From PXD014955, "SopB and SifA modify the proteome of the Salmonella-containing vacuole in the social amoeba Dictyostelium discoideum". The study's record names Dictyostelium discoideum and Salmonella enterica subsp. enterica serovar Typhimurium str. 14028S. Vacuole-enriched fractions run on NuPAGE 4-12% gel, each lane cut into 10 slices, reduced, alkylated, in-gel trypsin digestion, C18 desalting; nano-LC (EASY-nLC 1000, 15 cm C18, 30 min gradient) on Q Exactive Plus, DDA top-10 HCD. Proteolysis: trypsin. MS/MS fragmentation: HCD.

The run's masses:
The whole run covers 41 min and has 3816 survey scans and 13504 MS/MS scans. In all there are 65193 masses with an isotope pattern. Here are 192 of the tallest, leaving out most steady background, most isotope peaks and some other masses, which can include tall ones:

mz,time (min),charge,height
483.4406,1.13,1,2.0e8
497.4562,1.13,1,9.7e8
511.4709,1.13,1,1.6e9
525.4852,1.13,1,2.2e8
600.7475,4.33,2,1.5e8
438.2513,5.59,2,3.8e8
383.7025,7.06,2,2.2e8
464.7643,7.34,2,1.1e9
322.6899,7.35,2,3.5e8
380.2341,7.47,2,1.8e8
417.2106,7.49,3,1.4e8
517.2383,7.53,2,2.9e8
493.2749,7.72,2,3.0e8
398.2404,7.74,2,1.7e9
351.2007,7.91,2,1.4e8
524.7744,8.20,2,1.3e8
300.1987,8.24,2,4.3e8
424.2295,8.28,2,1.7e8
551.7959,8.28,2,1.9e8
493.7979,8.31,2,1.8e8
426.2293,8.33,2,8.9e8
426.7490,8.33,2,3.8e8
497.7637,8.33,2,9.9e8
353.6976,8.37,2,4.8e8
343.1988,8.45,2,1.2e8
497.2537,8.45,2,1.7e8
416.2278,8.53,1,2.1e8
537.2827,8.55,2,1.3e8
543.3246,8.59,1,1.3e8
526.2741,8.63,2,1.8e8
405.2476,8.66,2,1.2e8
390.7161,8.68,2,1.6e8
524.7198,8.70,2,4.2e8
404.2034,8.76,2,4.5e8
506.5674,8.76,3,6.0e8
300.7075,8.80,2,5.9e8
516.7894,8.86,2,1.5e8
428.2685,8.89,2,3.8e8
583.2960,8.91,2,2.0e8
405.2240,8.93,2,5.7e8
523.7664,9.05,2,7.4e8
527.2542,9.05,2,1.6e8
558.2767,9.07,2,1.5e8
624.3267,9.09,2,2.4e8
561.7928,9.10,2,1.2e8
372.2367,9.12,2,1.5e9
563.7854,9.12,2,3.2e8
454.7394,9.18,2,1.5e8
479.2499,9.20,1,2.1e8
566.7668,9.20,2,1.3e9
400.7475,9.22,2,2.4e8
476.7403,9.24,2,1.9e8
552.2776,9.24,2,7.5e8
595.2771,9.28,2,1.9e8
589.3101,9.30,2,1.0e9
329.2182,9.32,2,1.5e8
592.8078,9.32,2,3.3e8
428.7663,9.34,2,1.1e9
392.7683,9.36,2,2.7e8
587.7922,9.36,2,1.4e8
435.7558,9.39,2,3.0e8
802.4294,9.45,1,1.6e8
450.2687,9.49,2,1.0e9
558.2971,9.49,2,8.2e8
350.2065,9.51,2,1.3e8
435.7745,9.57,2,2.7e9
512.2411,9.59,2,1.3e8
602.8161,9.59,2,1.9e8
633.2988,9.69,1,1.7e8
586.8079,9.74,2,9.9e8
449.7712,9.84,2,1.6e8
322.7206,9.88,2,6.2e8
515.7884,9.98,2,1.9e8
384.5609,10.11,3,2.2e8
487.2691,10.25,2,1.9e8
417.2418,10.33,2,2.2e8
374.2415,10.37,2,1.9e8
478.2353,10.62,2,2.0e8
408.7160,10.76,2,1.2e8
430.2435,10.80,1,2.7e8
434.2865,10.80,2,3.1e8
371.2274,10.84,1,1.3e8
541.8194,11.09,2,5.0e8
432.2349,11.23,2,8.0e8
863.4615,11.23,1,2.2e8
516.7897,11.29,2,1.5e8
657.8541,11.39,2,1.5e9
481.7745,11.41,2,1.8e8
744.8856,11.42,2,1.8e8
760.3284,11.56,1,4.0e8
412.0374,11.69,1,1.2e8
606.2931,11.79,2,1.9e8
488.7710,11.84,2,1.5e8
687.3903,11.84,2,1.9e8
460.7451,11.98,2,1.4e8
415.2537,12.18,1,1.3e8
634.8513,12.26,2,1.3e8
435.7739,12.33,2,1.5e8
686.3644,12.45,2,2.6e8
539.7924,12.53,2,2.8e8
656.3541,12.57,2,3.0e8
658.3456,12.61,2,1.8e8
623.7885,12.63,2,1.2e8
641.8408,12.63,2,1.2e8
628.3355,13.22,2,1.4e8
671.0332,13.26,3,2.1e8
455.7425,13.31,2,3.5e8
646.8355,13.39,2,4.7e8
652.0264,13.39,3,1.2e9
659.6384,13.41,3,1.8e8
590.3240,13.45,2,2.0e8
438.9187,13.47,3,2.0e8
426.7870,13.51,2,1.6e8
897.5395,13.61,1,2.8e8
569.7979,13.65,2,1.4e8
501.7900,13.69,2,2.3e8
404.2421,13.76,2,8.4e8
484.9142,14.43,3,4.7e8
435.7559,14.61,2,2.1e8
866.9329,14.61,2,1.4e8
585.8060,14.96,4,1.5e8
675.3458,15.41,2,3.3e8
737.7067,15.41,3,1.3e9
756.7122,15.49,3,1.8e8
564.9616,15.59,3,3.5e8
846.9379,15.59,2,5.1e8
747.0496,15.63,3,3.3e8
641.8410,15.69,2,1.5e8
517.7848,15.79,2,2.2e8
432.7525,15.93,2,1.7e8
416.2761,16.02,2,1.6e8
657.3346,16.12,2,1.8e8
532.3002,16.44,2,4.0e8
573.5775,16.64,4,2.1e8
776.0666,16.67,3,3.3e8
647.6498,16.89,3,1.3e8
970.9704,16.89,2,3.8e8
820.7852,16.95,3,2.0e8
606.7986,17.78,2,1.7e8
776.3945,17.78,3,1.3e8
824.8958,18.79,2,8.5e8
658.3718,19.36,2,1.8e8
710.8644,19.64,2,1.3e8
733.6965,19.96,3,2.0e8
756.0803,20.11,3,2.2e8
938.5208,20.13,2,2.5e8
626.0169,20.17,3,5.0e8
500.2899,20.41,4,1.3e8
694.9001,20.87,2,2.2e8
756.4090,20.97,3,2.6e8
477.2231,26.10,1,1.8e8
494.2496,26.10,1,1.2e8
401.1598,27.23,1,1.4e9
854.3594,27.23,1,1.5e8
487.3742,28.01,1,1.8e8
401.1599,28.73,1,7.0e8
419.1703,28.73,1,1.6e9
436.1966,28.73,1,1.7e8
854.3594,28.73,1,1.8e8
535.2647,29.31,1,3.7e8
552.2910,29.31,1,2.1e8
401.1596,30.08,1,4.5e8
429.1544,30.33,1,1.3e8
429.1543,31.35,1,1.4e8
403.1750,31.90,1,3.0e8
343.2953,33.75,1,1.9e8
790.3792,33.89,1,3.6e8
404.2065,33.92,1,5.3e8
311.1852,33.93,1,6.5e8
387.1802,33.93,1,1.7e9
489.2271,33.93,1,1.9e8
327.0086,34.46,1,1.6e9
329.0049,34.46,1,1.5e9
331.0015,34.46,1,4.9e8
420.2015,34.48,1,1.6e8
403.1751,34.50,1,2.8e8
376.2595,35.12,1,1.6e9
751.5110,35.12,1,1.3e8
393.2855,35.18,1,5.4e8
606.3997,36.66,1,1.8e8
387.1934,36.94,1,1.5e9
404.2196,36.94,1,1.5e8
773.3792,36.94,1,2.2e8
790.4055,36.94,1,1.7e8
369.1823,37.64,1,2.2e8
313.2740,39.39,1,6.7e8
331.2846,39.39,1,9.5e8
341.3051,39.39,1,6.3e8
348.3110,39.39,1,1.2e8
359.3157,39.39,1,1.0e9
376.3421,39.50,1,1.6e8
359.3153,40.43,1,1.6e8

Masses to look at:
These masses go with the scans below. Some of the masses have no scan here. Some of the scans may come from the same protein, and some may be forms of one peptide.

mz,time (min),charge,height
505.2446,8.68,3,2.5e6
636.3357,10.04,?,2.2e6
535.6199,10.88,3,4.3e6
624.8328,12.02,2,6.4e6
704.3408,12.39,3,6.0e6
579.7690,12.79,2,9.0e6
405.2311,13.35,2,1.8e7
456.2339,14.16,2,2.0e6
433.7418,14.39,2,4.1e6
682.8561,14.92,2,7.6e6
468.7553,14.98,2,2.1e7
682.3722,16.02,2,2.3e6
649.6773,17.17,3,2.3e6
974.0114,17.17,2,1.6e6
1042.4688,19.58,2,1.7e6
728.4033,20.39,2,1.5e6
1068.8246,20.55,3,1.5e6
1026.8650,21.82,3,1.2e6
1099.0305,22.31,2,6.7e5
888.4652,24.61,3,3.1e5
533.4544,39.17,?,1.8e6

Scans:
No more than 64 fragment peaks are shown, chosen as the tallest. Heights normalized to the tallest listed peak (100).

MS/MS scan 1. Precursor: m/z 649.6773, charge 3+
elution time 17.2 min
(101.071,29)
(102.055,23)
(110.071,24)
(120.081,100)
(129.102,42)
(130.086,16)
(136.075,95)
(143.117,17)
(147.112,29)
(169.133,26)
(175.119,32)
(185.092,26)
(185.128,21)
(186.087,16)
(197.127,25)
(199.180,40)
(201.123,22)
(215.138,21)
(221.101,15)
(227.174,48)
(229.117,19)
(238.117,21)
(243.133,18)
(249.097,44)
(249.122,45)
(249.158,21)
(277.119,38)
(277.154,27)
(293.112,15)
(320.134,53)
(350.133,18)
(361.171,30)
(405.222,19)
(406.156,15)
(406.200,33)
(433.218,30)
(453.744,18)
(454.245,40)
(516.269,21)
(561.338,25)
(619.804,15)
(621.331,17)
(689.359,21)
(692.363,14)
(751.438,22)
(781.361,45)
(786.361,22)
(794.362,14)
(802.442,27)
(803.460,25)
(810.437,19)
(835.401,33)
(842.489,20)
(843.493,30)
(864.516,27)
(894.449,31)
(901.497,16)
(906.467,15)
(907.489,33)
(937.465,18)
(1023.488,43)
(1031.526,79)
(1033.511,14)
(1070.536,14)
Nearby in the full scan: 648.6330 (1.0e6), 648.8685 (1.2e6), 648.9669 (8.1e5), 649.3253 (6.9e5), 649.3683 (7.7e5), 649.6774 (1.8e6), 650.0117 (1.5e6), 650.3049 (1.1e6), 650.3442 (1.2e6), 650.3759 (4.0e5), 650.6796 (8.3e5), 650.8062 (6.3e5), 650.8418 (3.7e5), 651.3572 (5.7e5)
Sequences that fit:
#1 LGVNYQQIPVNC[Carbamidomethyl]PFAVK, probability 0.90
Fragment annotation: imm(Q) at 101.071, imm(F) at 120.081, y1-18 at 129.102, y1-17 at 130.086, imm(Y) at 136.075, a2 at 143.117, y1 at 147.112, y9^2 at 516.269, y5 at 561.338, y7 at 835.401, y9 at 1031.526

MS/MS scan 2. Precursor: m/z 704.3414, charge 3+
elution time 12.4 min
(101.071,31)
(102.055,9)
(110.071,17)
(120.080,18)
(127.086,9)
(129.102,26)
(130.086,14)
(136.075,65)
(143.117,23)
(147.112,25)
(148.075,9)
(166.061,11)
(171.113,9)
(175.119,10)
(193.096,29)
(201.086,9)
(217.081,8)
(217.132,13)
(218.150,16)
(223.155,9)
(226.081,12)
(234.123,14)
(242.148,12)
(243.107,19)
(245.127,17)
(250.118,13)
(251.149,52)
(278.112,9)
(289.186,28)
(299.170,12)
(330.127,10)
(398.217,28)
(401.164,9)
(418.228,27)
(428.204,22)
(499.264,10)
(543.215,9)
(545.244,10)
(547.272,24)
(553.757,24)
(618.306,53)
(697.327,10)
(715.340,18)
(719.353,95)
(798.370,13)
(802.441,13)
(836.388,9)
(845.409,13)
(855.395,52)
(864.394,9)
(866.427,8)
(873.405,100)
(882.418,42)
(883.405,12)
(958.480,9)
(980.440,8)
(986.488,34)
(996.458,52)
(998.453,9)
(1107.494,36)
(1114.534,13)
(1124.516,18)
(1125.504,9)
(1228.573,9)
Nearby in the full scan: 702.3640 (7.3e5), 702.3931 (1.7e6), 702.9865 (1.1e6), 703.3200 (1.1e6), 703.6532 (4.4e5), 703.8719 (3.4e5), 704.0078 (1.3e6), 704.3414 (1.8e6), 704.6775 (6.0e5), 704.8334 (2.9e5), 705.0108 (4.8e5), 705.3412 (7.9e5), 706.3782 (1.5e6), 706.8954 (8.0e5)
Sequences that fit:
#1 LHFTSETGIQNYTAEEAAK with an M+1 precursor, probability 0.99
Fragment annotation: imm(Q) at 101.071, imm(E) at 102.055, imm(H) at 110.071, imm(F) at 120.080, y1-18 at 129.102, y1-17 at 130.086, imm(Y) at 136.075, int. GI-28 at 143.117, y1 at 147.112, int. GI at 171.113, int. AE at 201.086, int. SE at 217.081, y2 at 218.150, a2 at 223.155, int. IQ at 242.148, int. QN at 243.107, int. NY-28 at 250.118, b2 at 251.149, int. NY at 278.112, y3 at 289.186, int. GIQ at 299.170, int. AEE at 330.127, b3 at 398.217, int. AEEA at 401.164, y4 at 418.228, b8-18^2 at 428.204, b4 at 499.264, y5 at 547.272, y10-18^2 at 553.757, y6 at 618.306, b6-18 at 697.327, b6 at 715.340, y7 at 719.353, b7-18 at 798.370, a8 at 845.409, b8-18 at 855.395, b8 at 873.405, y8 at 882.418, b9 at 986.488, y9 at 996.458, y10-17 at 1107.494, y10 at 1124.516

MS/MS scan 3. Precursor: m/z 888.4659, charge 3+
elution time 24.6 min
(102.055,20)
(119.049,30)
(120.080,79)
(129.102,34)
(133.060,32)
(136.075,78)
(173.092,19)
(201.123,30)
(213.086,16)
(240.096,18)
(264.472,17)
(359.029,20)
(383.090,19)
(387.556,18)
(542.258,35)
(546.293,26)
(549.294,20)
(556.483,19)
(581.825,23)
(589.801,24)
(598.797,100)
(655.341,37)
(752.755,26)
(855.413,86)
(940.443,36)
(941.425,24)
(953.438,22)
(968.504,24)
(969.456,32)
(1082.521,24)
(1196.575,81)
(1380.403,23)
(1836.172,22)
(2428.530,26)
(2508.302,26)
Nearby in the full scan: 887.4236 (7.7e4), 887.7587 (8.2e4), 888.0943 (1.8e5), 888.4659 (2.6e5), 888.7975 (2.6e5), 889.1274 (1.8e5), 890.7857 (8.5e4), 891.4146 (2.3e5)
Sequences that fit:
#1 IDQLLHESLM[Oxidation]LVTALNPYIGYDK with an M+1 precursor, probability 0.60
Fragment annotation: imm(E) at 102.055, y1-18 at 129.102, imm(Y) at 136.075, a2 at 201.123, b10^2 at 598.797, b11^2 at 655.341, y7 at 855.413, y8 at 969.456, b10 at 1196.575

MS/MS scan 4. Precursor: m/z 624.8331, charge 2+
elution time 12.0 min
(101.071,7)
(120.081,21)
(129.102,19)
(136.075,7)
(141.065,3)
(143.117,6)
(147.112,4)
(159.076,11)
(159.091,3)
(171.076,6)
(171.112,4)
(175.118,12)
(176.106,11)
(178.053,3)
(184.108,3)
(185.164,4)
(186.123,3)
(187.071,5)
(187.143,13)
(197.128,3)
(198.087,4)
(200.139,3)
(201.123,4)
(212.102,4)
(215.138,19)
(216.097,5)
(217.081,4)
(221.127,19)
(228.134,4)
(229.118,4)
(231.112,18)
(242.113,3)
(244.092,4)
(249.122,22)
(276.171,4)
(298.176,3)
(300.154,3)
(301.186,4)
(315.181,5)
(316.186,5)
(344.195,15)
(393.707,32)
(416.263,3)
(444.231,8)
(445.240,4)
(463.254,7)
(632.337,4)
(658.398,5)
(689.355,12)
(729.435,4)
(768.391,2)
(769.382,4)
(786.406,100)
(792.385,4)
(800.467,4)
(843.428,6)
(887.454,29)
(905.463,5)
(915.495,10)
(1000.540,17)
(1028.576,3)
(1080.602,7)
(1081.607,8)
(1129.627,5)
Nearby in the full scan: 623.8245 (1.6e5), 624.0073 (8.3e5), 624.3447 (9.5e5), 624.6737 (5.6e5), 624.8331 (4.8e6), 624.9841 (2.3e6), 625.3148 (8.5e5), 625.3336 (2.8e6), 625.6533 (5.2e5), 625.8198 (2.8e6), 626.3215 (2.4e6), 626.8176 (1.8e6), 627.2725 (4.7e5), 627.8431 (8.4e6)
Sequences that fit:
#1 FTITPGSEQIR, probability 0.99
Fragment annotation: imm(Q) at 101.071, imm(F) at 120.081, y1 at 175.118, int. TI-28 at 187.143, int. TI-18 at 197.128, int. TI at 215.138, int. SE at 217.081, a2 at 221.127, b2-18 at 231.112, int. PGS at 242.113, b2 at 249.122, int. TIT-18 at 298.176, int. TIT at 316.186, b3-18 at 344.195, y7^2 at 393.707, y3 at 416.263, y8^2 at 444.231, b4-18 at 445.240, b4 at 463.254, y5 at 632.337, y6 at 689.355, y7-18 at 768.391, y7-17 at 769.382, y7 at 786.406, y8 at 887.454, y9 at 1000.540

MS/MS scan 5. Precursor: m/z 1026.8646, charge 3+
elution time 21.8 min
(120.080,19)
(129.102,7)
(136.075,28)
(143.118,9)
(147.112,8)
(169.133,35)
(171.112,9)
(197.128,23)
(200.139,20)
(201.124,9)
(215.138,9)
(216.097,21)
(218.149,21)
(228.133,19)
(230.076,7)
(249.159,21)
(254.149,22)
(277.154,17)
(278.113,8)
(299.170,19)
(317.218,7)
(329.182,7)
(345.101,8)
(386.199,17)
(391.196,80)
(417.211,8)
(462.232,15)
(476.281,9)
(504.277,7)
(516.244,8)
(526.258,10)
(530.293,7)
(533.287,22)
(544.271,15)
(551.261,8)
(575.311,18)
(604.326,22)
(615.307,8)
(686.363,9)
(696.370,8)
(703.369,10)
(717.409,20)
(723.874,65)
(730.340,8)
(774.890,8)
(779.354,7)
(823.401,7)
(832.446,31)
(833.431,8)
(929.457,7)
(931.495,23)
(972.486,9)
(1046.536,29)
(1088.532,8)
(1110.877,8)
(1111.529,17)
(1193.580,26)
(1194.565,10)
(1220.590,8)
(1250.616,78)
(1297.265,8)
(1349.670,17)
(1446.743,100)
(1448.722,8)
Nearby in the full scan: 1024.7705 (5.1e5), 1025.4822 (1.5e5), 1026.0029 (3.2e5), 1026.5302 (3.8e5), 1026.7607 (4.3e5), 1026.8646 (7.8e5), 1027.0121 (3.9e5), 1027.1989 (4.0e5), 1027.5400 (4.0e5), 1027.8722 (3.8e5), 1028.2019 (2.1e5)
Sequences that fit:
#1 LYNLAQGGTAVGTGLNTPVGFDVDIASEVAK with an M+1 precursor, probability 0.98
Fragment annotation: imm(F) at 120.080, y1-18 at 129.102, imm(Y) at 136.075, int. AV-28 at 143.118, y1 at 147.112, int. PV-28 at 169.133, int. AV at 171.112, int. PV at 197.128, y2-18 at 200.139, y2-17 at 201.124, int. NT at 216.097, y2 at 218.149, int. NL at 228.133, a2 at 249.159, int. PVG at 254.149, b2 at 277.154, int. YN at 278.113, int. NLA at 299.170, y3 at 317.218, int. LNT at 329.182, int. TGLN at 386.199, b3 at 391.196, int. YNLA at 462.232, a4 at 476.281, b4 at 504.277, int. PVGFD at 516.244, y5 at 533.287, b5 at 575.311, y6 at 604.326, int. PVGFDV at 615.307, b6-17 at 686.363, b6 at 703.369, y7 at 717.409, y14^2 at 723.874, y8 at 832.446, y9 at 931.495, b10-17 at 972.486, y10 at 1046.536, y11 at 1193.580, y12 at 1250.616, y13 at 1349.670, y14 at 1446.743

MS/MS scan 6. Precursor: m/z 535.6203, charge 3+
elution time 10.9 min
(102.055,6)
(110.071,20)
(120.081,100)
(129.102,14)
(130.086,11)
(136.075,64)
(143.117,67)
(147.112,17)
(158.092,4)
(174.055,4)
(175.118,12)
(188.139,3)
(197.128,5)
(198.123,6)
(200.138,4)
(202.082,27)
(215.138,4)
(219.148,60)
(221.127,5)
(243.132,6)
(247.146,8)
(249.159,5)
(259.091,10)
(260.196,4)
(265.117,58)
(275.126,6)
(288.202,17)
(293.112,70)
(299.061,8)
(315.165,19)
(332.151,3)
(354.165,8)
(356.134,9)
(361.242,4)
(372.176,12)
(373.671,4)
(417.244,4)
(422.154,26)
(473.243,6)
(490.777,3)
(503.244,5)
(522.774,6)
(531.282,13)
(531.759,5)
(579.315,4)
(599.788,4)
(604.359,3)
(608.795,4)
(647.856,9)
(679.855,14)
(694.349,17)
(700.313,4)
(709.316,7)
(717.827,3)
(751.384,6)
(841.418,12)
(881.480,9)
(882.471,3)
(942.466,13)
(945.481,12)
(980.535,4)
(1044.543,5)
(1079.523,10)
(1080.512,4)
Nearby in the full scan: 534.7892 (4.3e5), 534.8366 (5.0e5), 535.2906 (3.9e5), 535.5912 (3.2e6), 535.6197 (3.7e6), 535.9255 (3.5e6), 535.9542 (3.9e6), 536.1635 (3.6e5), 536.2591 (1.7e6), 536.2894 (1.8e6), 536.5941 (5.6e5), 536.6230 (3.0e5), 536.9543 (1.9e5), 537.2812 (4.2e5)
Sequences that fit:
#1 FVSNLVGHM[Oxidation]SGVTIK, probability 0.99
Fragment annotation: imm(H) at 110.071, imm(F) at 120.081, y1-18 at 129.102, y1-17 at 130.086, y1 at 147.112, a2 at 219.148, b2 at 247.146, y2 at 260.196, int. SNL at 315.165, y3 at 361.242, y9^2 at 473.243, y10-64^2 at 490.777, y10^2 at 522.774, y11^2 at 579.315, y6 at 604.359, y13-64^2 at 647.856, y13^2 at 679.855, y9-64 at 881.480, y9 at 945.481, y10 at 1044.543

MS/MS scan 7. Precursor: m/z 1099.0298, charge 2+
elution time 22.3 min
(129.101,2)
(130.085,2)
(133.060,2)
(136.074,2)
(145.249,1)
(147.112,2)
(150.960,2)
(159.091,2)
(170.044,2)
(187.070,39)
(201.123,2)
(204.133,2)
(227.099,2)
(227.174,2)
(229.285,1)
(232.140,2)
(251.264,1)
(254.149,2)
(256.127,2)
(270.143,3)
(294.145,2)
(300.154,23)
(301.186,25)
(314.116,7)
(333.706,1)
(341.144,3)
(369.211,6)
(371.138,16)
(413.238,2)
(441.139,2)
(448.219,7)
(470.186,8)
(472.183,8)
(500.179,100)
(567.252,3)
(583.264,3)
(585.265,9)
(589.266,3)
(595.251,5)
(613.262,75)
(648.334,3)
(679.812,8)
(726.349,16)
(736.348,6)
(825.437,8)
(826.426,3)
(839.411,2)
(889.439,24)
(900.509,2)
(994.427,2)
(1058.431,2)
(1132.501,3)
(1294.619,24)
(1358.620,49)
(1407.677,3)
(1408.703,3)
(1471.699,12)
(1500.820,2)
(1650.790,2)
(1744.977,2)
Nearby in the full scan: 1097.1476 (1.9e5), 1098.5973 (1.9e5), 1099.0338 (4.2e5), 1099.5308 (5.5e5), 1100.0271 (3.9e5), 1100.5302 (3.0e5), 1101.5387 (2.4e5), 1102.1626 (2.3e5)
Sequences that fit:
#1 C[Pyro-carbamidomethyl]GLGELILPENEPGSSIM[Oxidation]PGK, probability 0.70
Fragment annotation: y1-18 at 129.101, y1-17 at 130.085, y1 at 147.112, int. GE at 187.070, int. SI at 201.123, y2 at 204.133, int. PE at 227.099, int. LI at 227.174, int. LGE at 300.154, y3 at 301.186, b3 at 314.116, int. PEN at 341.144, b4 at 371.138, int. LGEL at 413.238, y4 at 448.219, int. PENE at 470.186, a5 at 472.183, b5 at 500.179, a6 at 585.265, int. PGSSIM[Oxidation] at 589.266, b6-18 at 595.251, b6 at 613.262, y6 at 648.334, y13^2 at 679.812, b7 at 726.349, y14^2 at 736.348, y9-64 at 825.437, y9 at 889.439, y13-64 at 1294.619, y13 at 1358.620, y14 at 1471.699

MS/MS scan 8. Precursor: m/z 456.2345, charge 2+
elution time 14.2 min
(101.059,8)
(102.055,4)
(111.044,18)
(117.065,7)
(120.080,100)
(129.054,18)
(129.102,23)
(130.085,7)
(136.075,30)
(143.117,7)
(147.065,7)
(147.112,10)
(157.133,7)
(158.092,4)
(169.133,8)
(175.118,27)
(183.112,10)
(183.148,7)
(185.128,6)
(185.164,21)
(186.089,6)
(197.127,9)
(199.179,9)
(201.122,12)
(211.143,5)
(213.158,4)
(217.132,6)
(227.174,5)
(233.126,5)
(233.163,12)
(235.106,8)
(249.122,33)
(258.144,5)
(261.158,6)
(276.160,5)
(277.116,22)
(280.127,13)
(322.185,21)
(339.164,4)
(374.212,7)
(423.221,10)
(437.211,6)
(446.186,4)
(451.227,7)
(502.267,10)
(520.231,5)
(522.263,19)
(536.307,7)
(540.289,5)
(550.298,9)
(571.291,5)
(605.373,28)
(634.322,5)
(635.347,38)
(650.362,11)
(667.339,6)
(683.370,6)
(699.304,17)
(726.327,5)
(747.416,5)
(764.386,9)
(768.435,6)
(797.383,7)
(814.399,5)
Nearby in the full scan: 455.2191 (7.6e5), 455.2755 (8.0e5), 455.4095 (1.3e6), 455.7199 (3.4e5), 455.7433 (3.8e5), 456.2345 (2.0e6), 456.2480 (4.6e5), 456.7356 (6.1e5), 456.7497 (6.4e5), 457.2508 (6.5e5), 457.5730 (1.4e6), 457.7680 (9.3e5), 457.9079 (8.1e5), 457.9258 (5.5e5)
Sequences that fit:
#1 FELAFER, probability 0.95
Fragment annotation: imm(E) at 102.055, imm(F) at 120.080, y1-17 at 158.092, y1 at 175.118, a2 at 249.122, b2 at 277.116, y3 at 451.227, y4 at 522.263, y5 at 635.347, y6 at 764.386

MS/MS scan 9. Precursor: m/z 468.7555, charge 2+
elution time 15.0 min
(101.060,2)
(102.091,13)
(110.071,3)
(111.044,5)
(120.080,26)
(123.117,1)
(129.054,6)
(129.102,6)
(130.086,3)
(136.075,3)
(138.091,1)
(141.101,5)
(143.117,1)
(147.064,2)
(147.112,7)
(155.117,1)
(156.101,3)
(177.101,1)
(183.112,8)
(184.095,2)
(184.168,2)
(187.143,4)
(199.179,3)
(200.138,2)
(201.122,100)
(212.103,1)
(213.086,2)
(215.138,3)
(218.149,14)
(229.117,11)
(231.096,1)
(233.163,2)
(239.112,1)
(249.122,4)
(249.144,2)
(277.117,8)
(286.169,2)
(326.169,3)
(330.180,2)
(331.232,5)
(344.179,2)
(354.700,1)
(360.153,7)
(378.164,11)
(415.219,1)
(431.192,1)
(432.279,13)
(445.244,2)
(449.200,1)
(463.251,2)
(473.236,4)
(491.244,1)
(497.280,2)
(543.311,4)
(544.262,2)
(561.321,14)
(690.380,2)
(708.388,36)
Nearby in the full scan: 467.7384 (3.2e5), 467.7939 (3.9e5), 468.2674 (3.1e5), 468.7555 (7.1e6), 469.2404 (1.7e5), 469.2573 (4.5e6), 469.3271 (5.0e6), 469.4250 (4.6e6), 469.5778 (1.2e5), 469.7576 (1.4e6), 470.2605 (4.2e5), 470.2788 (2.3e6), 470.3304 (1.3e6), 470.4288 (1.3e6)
Sequences that fit:
#1 DLFETIAK, probability 0.99
Fragment annotation: imm(F) at 120.080, y1-18 at 129.102, y1-17 at 130.086, y1 at 147.112, int. TI-28 at 187.143, y2-18 at 200.138, a2 at 201.122, int. ET-18 at 213.086, int. TI at 215.138, y2 at 218.149, b2 at 229.117, int. ET at 231.096, int. FE-28 at 249.122, int. FE at 277.117, int. ETI-18 at 326.169, y3 at 331.232, int. ETI at 344.179, y6^2 at 354.700, int. FET-18 at 360.153, int. FET at 378.164, int. ETIA at 415.219, y4 at 432.279, int. LFET at 491.244, y5-18 at 543.311, y5 at 561.321, y6-18 at 690.380, y6 at 708.388

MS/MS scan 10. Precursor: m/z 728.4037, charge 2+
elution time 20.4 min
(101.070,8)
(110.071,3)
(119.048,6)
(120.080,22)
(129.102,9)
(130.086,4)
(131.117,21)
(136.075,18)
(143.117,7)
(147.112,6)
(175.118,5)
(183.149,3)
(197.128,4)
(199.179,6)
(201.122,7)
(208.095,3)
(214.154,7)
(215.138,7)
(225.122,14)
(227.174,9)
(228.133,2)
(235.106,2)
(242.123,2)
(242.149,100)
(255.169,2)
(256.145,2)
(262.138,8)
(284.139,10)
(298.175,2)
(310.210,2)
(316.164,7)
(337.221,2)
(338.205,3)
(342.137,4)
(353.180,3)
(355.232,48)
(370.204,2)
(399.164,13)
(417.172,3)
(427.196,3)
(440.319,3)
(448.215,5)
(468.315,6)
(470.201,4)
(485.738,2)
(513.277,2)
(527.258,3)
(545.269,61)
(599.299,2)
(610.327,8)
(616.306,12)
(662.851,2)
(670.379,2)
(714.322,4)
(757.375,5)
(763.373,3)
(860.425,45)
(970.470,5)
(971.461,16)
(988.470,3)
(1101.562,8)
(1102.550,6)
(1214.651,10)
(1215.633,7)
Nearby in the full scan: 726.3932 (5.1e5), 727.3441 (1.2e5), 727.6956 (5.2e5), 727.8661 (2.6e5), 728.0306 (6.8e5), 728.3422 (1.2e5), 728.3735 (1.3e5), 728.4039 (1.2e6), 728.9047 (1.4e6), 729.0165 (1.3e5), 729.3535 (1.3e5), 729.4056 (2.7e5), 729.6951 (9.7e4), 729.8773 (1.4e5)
Sequences that fit:
#1 LQLLQPFAPWDK, probability 0.99
Fragment annotation: imm(Q) at 101.070, imm(F) at 120.080, y1-18 at 129.102, y1-17 at 130.086, y1 at 147.112, int. LL-28 at 199.179, a2 at 214.154, b2-17 at 225.122, int. LL at 227.174, b2 at 242.149, int. PW-28 at 256.145, y2 at 262.138, int. PW at 284.139, int. PFA at 316.164, b3-18 at 337.221, b3-17 at 338.205, b3 at 355.232, int. PWD at 399.164, a4 at 440.319, y3 at 448.215, b4 at 468.315, int. APWD at 470.201, y8-18^2 at 485.738, y4-18 at 527.258, y4 at 545.269, y5 at 616.306, y11-18^2 at 662.851, int. PFAPWD at 714.322, y6 at 763.373, y7 at 860.425, y8-18 at 970.470, y8-17 at 971.461, y9 at 1101.562, y10 at 1214.651

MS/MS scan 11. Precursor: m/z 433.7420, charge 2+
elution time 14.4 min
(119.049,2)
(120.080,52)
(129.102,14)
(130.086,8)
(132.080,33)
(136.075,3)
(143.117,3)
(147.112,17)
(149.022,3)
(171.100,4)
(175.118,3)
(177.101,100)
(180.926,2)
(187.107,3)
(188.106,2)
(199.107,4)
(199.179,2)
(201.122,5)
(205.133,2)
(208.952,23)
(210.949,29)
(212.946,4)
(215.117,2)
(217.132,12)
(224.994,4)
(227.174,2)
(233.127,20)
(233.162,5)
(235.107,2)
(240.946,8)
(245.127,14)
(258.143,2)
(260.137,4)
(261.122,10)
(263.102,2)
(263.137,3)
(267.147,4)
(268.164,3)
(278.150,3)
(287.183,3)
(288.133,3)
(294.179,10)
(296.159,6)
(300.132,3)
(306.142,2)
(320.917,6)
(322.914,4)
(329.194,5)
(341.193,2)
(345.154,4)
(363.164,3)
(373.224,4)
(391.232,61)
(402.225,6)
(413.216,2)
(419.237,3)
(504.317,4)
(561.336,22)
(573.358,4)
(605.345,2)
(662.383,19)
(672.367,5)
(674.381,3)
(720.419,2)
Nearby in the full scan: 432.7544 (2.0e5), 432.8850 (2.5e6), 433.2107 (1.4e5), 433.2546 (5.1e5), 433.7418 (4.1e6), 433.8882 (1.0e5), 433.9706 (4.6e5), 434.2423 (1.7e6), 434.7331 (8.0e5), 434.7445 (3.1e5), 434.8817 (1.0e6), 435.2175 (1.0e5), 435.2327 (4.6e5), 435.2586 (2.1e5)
Sequences that fit:
#1 [Carbamidomethyl]-FTGLPFK, probability 0.85
Fragment annotation: imm(F) at 120.080, y1-18 at 129.102, y1-17 at 130.086, y1 at 147.112, a1 at 177.101, int. PF-28 at 217.132, int. PF at 245.127, int. GLP at 268.164, a2 at 278.150, b2-18 at 288.133, y2 at 294.179, b2 at 306.142, b3-18 at 345.154, b3 at 363.164, y3-18 at 373.224, y3 at 391.232, y4 at 504.317, y5 at 561.336, y6 at 662.383

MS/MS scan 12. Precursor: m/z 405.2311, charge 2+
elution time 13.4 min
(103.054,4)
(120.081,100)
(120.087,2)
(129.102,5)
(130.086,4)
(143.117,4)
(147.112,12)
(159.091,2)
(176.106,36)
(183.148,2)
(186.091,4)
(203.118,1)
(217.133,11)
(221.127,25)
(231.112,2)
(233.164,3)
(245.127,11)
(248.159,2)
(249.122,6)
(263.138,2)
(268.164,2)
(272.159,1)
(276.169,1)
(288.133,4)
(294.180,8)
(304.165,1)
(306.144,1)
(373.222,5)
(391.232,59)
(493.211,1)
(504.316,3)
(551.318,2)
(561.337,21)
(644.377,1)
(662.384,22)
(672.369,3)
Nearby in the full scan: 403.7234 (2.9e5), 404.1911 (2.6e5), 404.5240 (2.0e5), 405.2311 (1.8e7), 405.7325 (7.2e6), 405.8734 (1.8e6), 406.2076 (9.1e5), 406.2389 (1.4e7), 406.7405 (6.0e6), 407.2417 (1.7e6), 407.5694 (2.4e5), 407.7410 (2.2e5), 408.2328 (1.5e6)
Relative to scan 11, the neutral mass is about 57.02 Da lighter. Recurring here: scan 11's y1, y2, y3, y4, y5 and y6. Shifted by that mass: scan 11's b2 to 249.122, b3 to 306.144.
Sequences that fit:
#1 FTGLPFK, probability 0.99
Fragment annotation: imm(F) at 120.081, y1-18 at 129.102, y1-17 at 130.086, y1 at 147.112, int. PF-28 at 217.133, a2 at 221.127, b2-18 at 231.112, int. PF at 245.127, b2 at 249.122, int. GLP at 268.164, int. TGL at 272.159, y2-18 at 276.169, b3-18 at 288.133, y2 at 294.180, b3 at 306.144, y3-18 at 373.222, y3 at 391.232, y4 at 504.316, y5 at 561.337, y6-18 at 644.377, y6 at 662.384

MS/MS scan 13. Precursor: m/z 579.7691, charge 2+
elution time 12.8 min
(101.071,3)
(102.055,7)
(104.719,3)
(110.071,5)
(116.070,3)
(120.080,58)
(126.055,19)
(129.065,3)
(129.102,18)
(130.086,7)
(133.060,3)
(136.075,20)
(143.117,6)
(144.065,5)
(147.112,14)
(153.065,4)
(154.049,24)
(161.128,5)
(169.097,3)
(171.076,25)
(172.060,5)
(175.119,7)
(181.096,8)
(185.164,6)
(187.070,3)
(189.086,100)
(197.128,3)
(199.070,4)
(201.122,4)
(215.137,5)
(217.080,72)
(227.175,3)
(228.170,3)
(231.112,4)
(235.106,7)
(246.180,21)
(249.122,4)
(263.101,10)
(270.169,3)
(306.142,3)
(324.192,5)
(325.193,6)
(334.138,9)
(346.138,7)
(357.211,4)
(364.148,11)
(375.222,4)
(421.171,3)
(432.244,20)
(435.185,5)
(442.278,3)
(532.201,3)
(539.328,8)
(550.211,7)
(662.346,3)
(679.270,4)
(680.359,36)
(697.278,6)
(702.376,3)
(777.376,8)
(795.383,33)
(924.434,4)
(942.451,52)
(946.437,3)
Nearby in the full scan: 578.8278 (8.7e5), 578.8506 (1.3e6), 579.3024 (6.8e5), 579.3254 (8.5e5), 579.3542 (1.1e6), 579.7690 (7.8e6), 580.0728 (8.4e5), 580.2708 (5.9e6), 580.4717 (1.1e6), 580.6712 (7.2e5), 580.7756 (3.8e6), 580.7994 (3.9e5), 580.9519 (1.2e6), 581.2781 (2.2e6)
Sequences that fit:
#1 SEFDTFGEVK, probability 0.99
Fragment annotation: imm(E) at 102.055, imm(F) at 120.080, y1-18 at 129.102, y1-17 at 130.086, y1 at 147.112, int. GE at 187.070, a2 at 189.086, b2-18 at 199.070, b2 at 217.080, y2-18 at 228.170, int. TF-18 at 231.112, int. FD-28 at 235.106, y2 at 246.180, int. TF at 249.122, int. FD at 263.101, int. TFG at 306.142, int. FGE at 334.138, b3-18 at 346.138, y3-18 at 357.211, b3 at 364.148, y3 at 375.222, int. DTFG at 421.171, y4 at 432.244, int. TFGE at 435.185, y6-18 at 662.346, y6 at 680.359, y7-18 at 777.376, y7 at 795.383, y8-18 at 924.434, y8 at 942.451

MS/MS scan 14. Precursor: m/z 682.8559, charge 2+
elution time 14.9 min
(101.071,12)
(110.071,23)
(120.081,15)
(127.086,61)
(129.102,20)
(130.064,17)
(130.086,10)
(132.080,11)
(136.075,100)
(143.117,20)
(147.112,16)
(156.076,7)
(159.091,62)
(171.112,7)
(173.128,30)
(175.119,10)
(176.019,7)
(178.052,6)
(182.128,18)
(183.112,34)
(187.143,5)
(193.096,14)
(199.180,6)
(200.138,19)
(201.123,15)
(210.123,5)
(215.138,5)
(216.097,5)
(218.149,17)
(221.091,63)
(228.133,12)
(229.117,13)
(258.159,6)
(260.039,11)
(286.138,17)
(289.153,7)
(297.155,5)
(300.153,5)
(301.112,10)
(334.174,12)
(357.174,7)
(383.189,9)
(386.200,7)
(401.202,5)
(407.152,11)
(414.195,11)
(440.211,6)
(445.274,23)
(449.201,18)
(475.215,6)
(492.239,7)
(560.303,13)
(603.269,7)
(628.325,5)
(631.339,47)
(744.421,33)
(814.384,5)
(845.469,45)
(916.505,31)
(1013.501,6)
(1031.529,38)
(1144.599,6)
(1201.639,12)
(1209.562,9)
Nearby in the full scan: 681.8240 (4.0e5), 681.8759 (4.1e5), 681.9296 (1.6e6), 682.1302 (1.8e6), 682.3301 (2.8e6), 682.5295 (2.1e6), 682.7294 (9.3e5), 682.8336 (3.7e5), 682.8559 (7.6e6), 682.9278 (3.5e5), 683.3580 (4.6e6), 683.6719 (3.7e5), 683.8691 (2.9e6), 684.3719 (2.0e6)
Sequences that fit:
#1 YGLDATIADNIAK, probability 0.99
Fragment annotation: y1-18 at 129.102, y1-17 at 130.086, imm(Y) at 136.075, int. GL-28 at 143.117, y1 at 147.112, int. GL at 171.112, int. TI-28 at 187.143, a2 at 193.096, y2-18 at 200.138, y2-17 at 201.123, int. TI at 215.138, y2 at 218.149, b2 at 221.091, int. NI at 228.133, int. LD at 229.117, int. GLD at 286.138, int. LDA at 300.153, int. ADN at 301.112, b3 at 334.174, int. GLDA at 357.174, int. LDAT at 401.202, int. IADN at 414.195, y4 at 445.274, b4 at 449.201, y5 at 560.303, b6-18 at 603.269, y6 at 631.339, y7 at 744.421, y8 at 845.469, y9 at 916.505, y10 at 1031.529, y12 at 1201.639

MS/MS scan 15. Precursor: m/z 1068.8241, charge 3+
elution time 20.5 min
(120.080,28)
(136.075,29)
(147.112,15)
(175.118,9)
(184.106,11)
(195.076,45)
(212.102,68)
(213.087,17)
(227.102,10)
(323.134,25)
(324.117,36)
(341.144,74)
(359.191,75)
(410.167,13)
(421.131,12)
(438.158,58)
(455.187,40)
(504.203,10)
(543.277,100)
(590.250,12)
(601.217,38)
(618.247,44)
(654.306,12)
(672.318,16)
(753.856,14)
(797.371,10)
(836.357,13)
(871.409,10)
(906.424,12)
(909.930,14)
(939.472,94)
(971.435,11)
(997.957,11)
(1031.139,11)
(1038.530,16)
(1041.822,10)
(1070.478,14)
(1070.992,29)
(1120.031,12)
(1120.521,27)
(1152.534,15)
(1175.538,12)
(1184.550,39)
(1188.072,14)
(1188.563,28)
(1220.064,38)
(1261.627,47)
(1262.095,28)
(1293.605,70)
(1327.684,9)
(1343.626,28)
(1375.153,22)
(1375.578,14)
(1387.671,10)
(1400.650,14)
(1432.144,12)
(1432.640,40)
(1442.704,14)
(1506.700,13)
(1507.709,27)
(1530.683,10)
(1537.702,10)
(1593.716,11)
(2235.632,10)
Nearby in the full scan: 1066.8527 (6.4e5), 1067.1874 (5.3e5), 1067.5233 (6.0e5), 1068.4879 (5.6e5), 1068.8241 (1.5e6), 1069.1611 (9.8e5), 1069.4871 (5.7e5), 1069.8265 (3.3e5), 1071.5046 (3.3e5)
Sequences that fit:
#1 NPENYFAEVEQAAFSPSHM[Oxidation]VPGIEPSPDK with an M+1 precursor, probability 0.99
Fragment annotation: imm(F) at 120.080, imm(Y) at 136.075, y1 at 147.112, a2 at 184.106, b2-17 at 195.076, b2 at 212.102, int. PD at 213.087, int. PE at 227.102, b3-18 at 323.134, b3-17 at 324.117, b3 at 341.144, y3 at 359.191, b4-17 at 438.158, b4 at 455.187, int. PENY at 504.203, y5 at 543.277, a5 at 590.250, b5-17 at 601.217, b5 at 618.247, y6-18 at 654.306, y6 at 672.318, y14^2 at 753.856, y15^2 at 797.371, b7 at 836.357, y17^2 at 906.424, y9 at 939.472, y10 at 1038.530, y20^2 at 1070.478, y21^2 at 1120.031, y22-18^2 at 1175.538, y22^2 at 1184.550, y23-64^2 at 1188.072, y23-64^2 13C at 1188.563, y23^2 at 1220.064, y24^2 at 1293.605, y25^2 at 1375.153, b12-17 at 1375.578, y26^2 at 1432.144, y26^2 13C at 1432.640, y14 at 1506.700, y14 13C at 1507.709, y15 at 1593.716

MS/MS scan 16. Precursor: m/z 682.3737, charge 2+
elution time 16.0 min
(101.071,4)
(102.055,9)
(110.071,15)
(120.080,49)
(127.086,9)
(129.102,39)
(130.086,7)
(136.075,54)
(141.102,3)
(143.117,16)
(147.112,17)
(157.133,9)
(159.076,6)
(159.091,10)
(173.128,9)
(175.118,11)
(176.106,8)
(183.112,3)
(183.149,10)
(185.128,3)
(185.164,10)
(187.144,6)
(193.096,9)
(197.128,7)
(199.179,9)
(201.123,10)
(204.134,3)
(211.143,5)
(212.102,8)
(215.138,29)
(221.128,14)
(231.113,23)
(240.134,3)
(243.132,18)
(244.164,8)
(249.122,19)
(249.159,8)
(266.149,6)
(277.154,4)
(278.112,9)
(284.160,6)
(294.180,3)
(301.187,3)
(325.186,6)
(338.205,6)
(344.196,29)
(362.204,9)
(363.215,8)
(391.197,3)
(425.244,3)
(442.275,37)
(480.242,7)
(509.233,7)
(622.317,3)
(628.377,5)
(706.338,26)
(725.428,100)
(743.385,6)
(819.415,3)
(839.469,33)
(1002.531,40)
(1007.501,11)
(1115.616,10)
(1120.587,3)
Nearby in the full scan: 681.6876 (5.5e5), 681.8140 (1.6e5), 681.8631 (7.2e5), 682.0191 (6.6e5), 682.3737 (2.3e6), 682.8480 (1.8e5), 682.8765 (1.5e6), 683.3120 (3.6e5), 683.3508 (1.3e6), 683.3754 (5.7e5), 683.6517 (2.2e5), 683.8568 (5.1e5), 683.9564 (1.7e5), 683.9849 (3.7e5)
Sequences that fit:
#1 FTIYNPSVPLGR, probability 0.99
Fragment annotation: imm(F) at 120.080, imm(Y) at 136.075, y1 at 175.118, int. PL-28 at 183.149, int. TI-28 at 187.144, int. VP at 197.128, int. PL at 211.143, int. NP at 212.102, int. TI at 215.138, a2 at 221.128, b2-18 at 231.113, b2 at 249.122, int. IY-28 at 249.159, int. PSV-18 at 266.149, int. IY at 277.154, int. YN at 278.112, int. PSV at 284.160, b3-18 at 344.196, b3 at 362.204, y7^2 at 363.215, int. IYN at 391.197, y4-17 at 425.244, y4 at 442.275, y6 at 628.377, y7 at 725.428, y8 at 839.469, y9 at 1002.531, y10 at 1115.616

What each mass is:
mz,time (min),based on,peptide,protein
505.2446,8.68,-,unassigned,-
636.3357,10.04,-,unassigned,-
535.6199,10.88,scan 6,FVSNLVGHM[Oxidation]SGVTIK,catA
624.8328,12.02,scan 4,FTITPGSEQIR,aco2
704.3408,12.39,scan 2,LHFTSETGIQNYTAEEAAK with an M+1 precursor,catA
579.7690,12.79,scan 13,SEFDTFGEVK,fumH
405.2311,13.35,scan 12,FTGLPFK,fumH
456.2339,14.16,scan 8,FELAFER,Uncharacterized protein (Q54BI8)
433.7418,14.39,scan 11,[Carbamidomethyl]-FTGLPFK,fumH
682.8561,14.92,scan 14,YGLDATIADNIAK,fumH
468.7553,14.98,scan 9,DLFETIAK,catA
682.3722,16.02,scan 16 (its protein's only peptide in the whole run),FTIYNPSVPLGR,GP138C (rests on one peptide)
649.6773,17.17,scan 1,LGVNYQQIPVNC[Carbamidomethyl]PFAVK,catA
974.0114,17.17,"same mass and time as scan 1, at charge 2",LGVNYQQIPVNC[Carbamidomethyl]PFAVK,catA
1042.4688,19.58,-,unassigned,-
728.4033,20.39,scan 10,LQLLQPFAPWDK,aco2
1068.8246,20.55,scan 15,NPENYFAEVEQAAFSPSHM[Oxidation]VPGIEPSPDK with an M+1 precursor,catA
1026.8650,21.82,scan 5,LYNLAQGGTAVGTGLNTPVGFDVDIASEVAK with an M+1 precursor,fumH
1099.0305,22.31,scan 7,C[Pyro-carbamidomethyl]GLGELILPENEPGSSIM[Oxidation]PGK (uncertain),"fumH, if the peptide is right"
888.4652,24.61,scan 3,IDQLLHESLM[Oxidation]LVTALNPYIGYDK with an M+1 precursor (uncertain),"fumH, if the peptide is right"
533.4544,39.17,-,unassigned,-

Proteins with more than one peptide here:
- Scans 1, 2, 6, 9 and 15: 5 peptides of Catalase-A (catA, O77229). These scans cover residues 214-232, 244-251, 301-329, 346-362 and 441-455 of its 496 residues.
- Scans 4 and 10: 2 peptides of Probable aconitate hydratase, mitochondrial (aco2, Q54XS2). These scans cover residues 401-411 and 552-563 of its 771 residues.
- Scans 5, 11, 12, 13 and 14: 4 peptides of Fumarate hydratase, mitochondrial (fumH, Q54VA2). These scans cover residues 25-34, 83-95 and 243-280 of its 485 residues. Scans 3 and 7 may belong here too.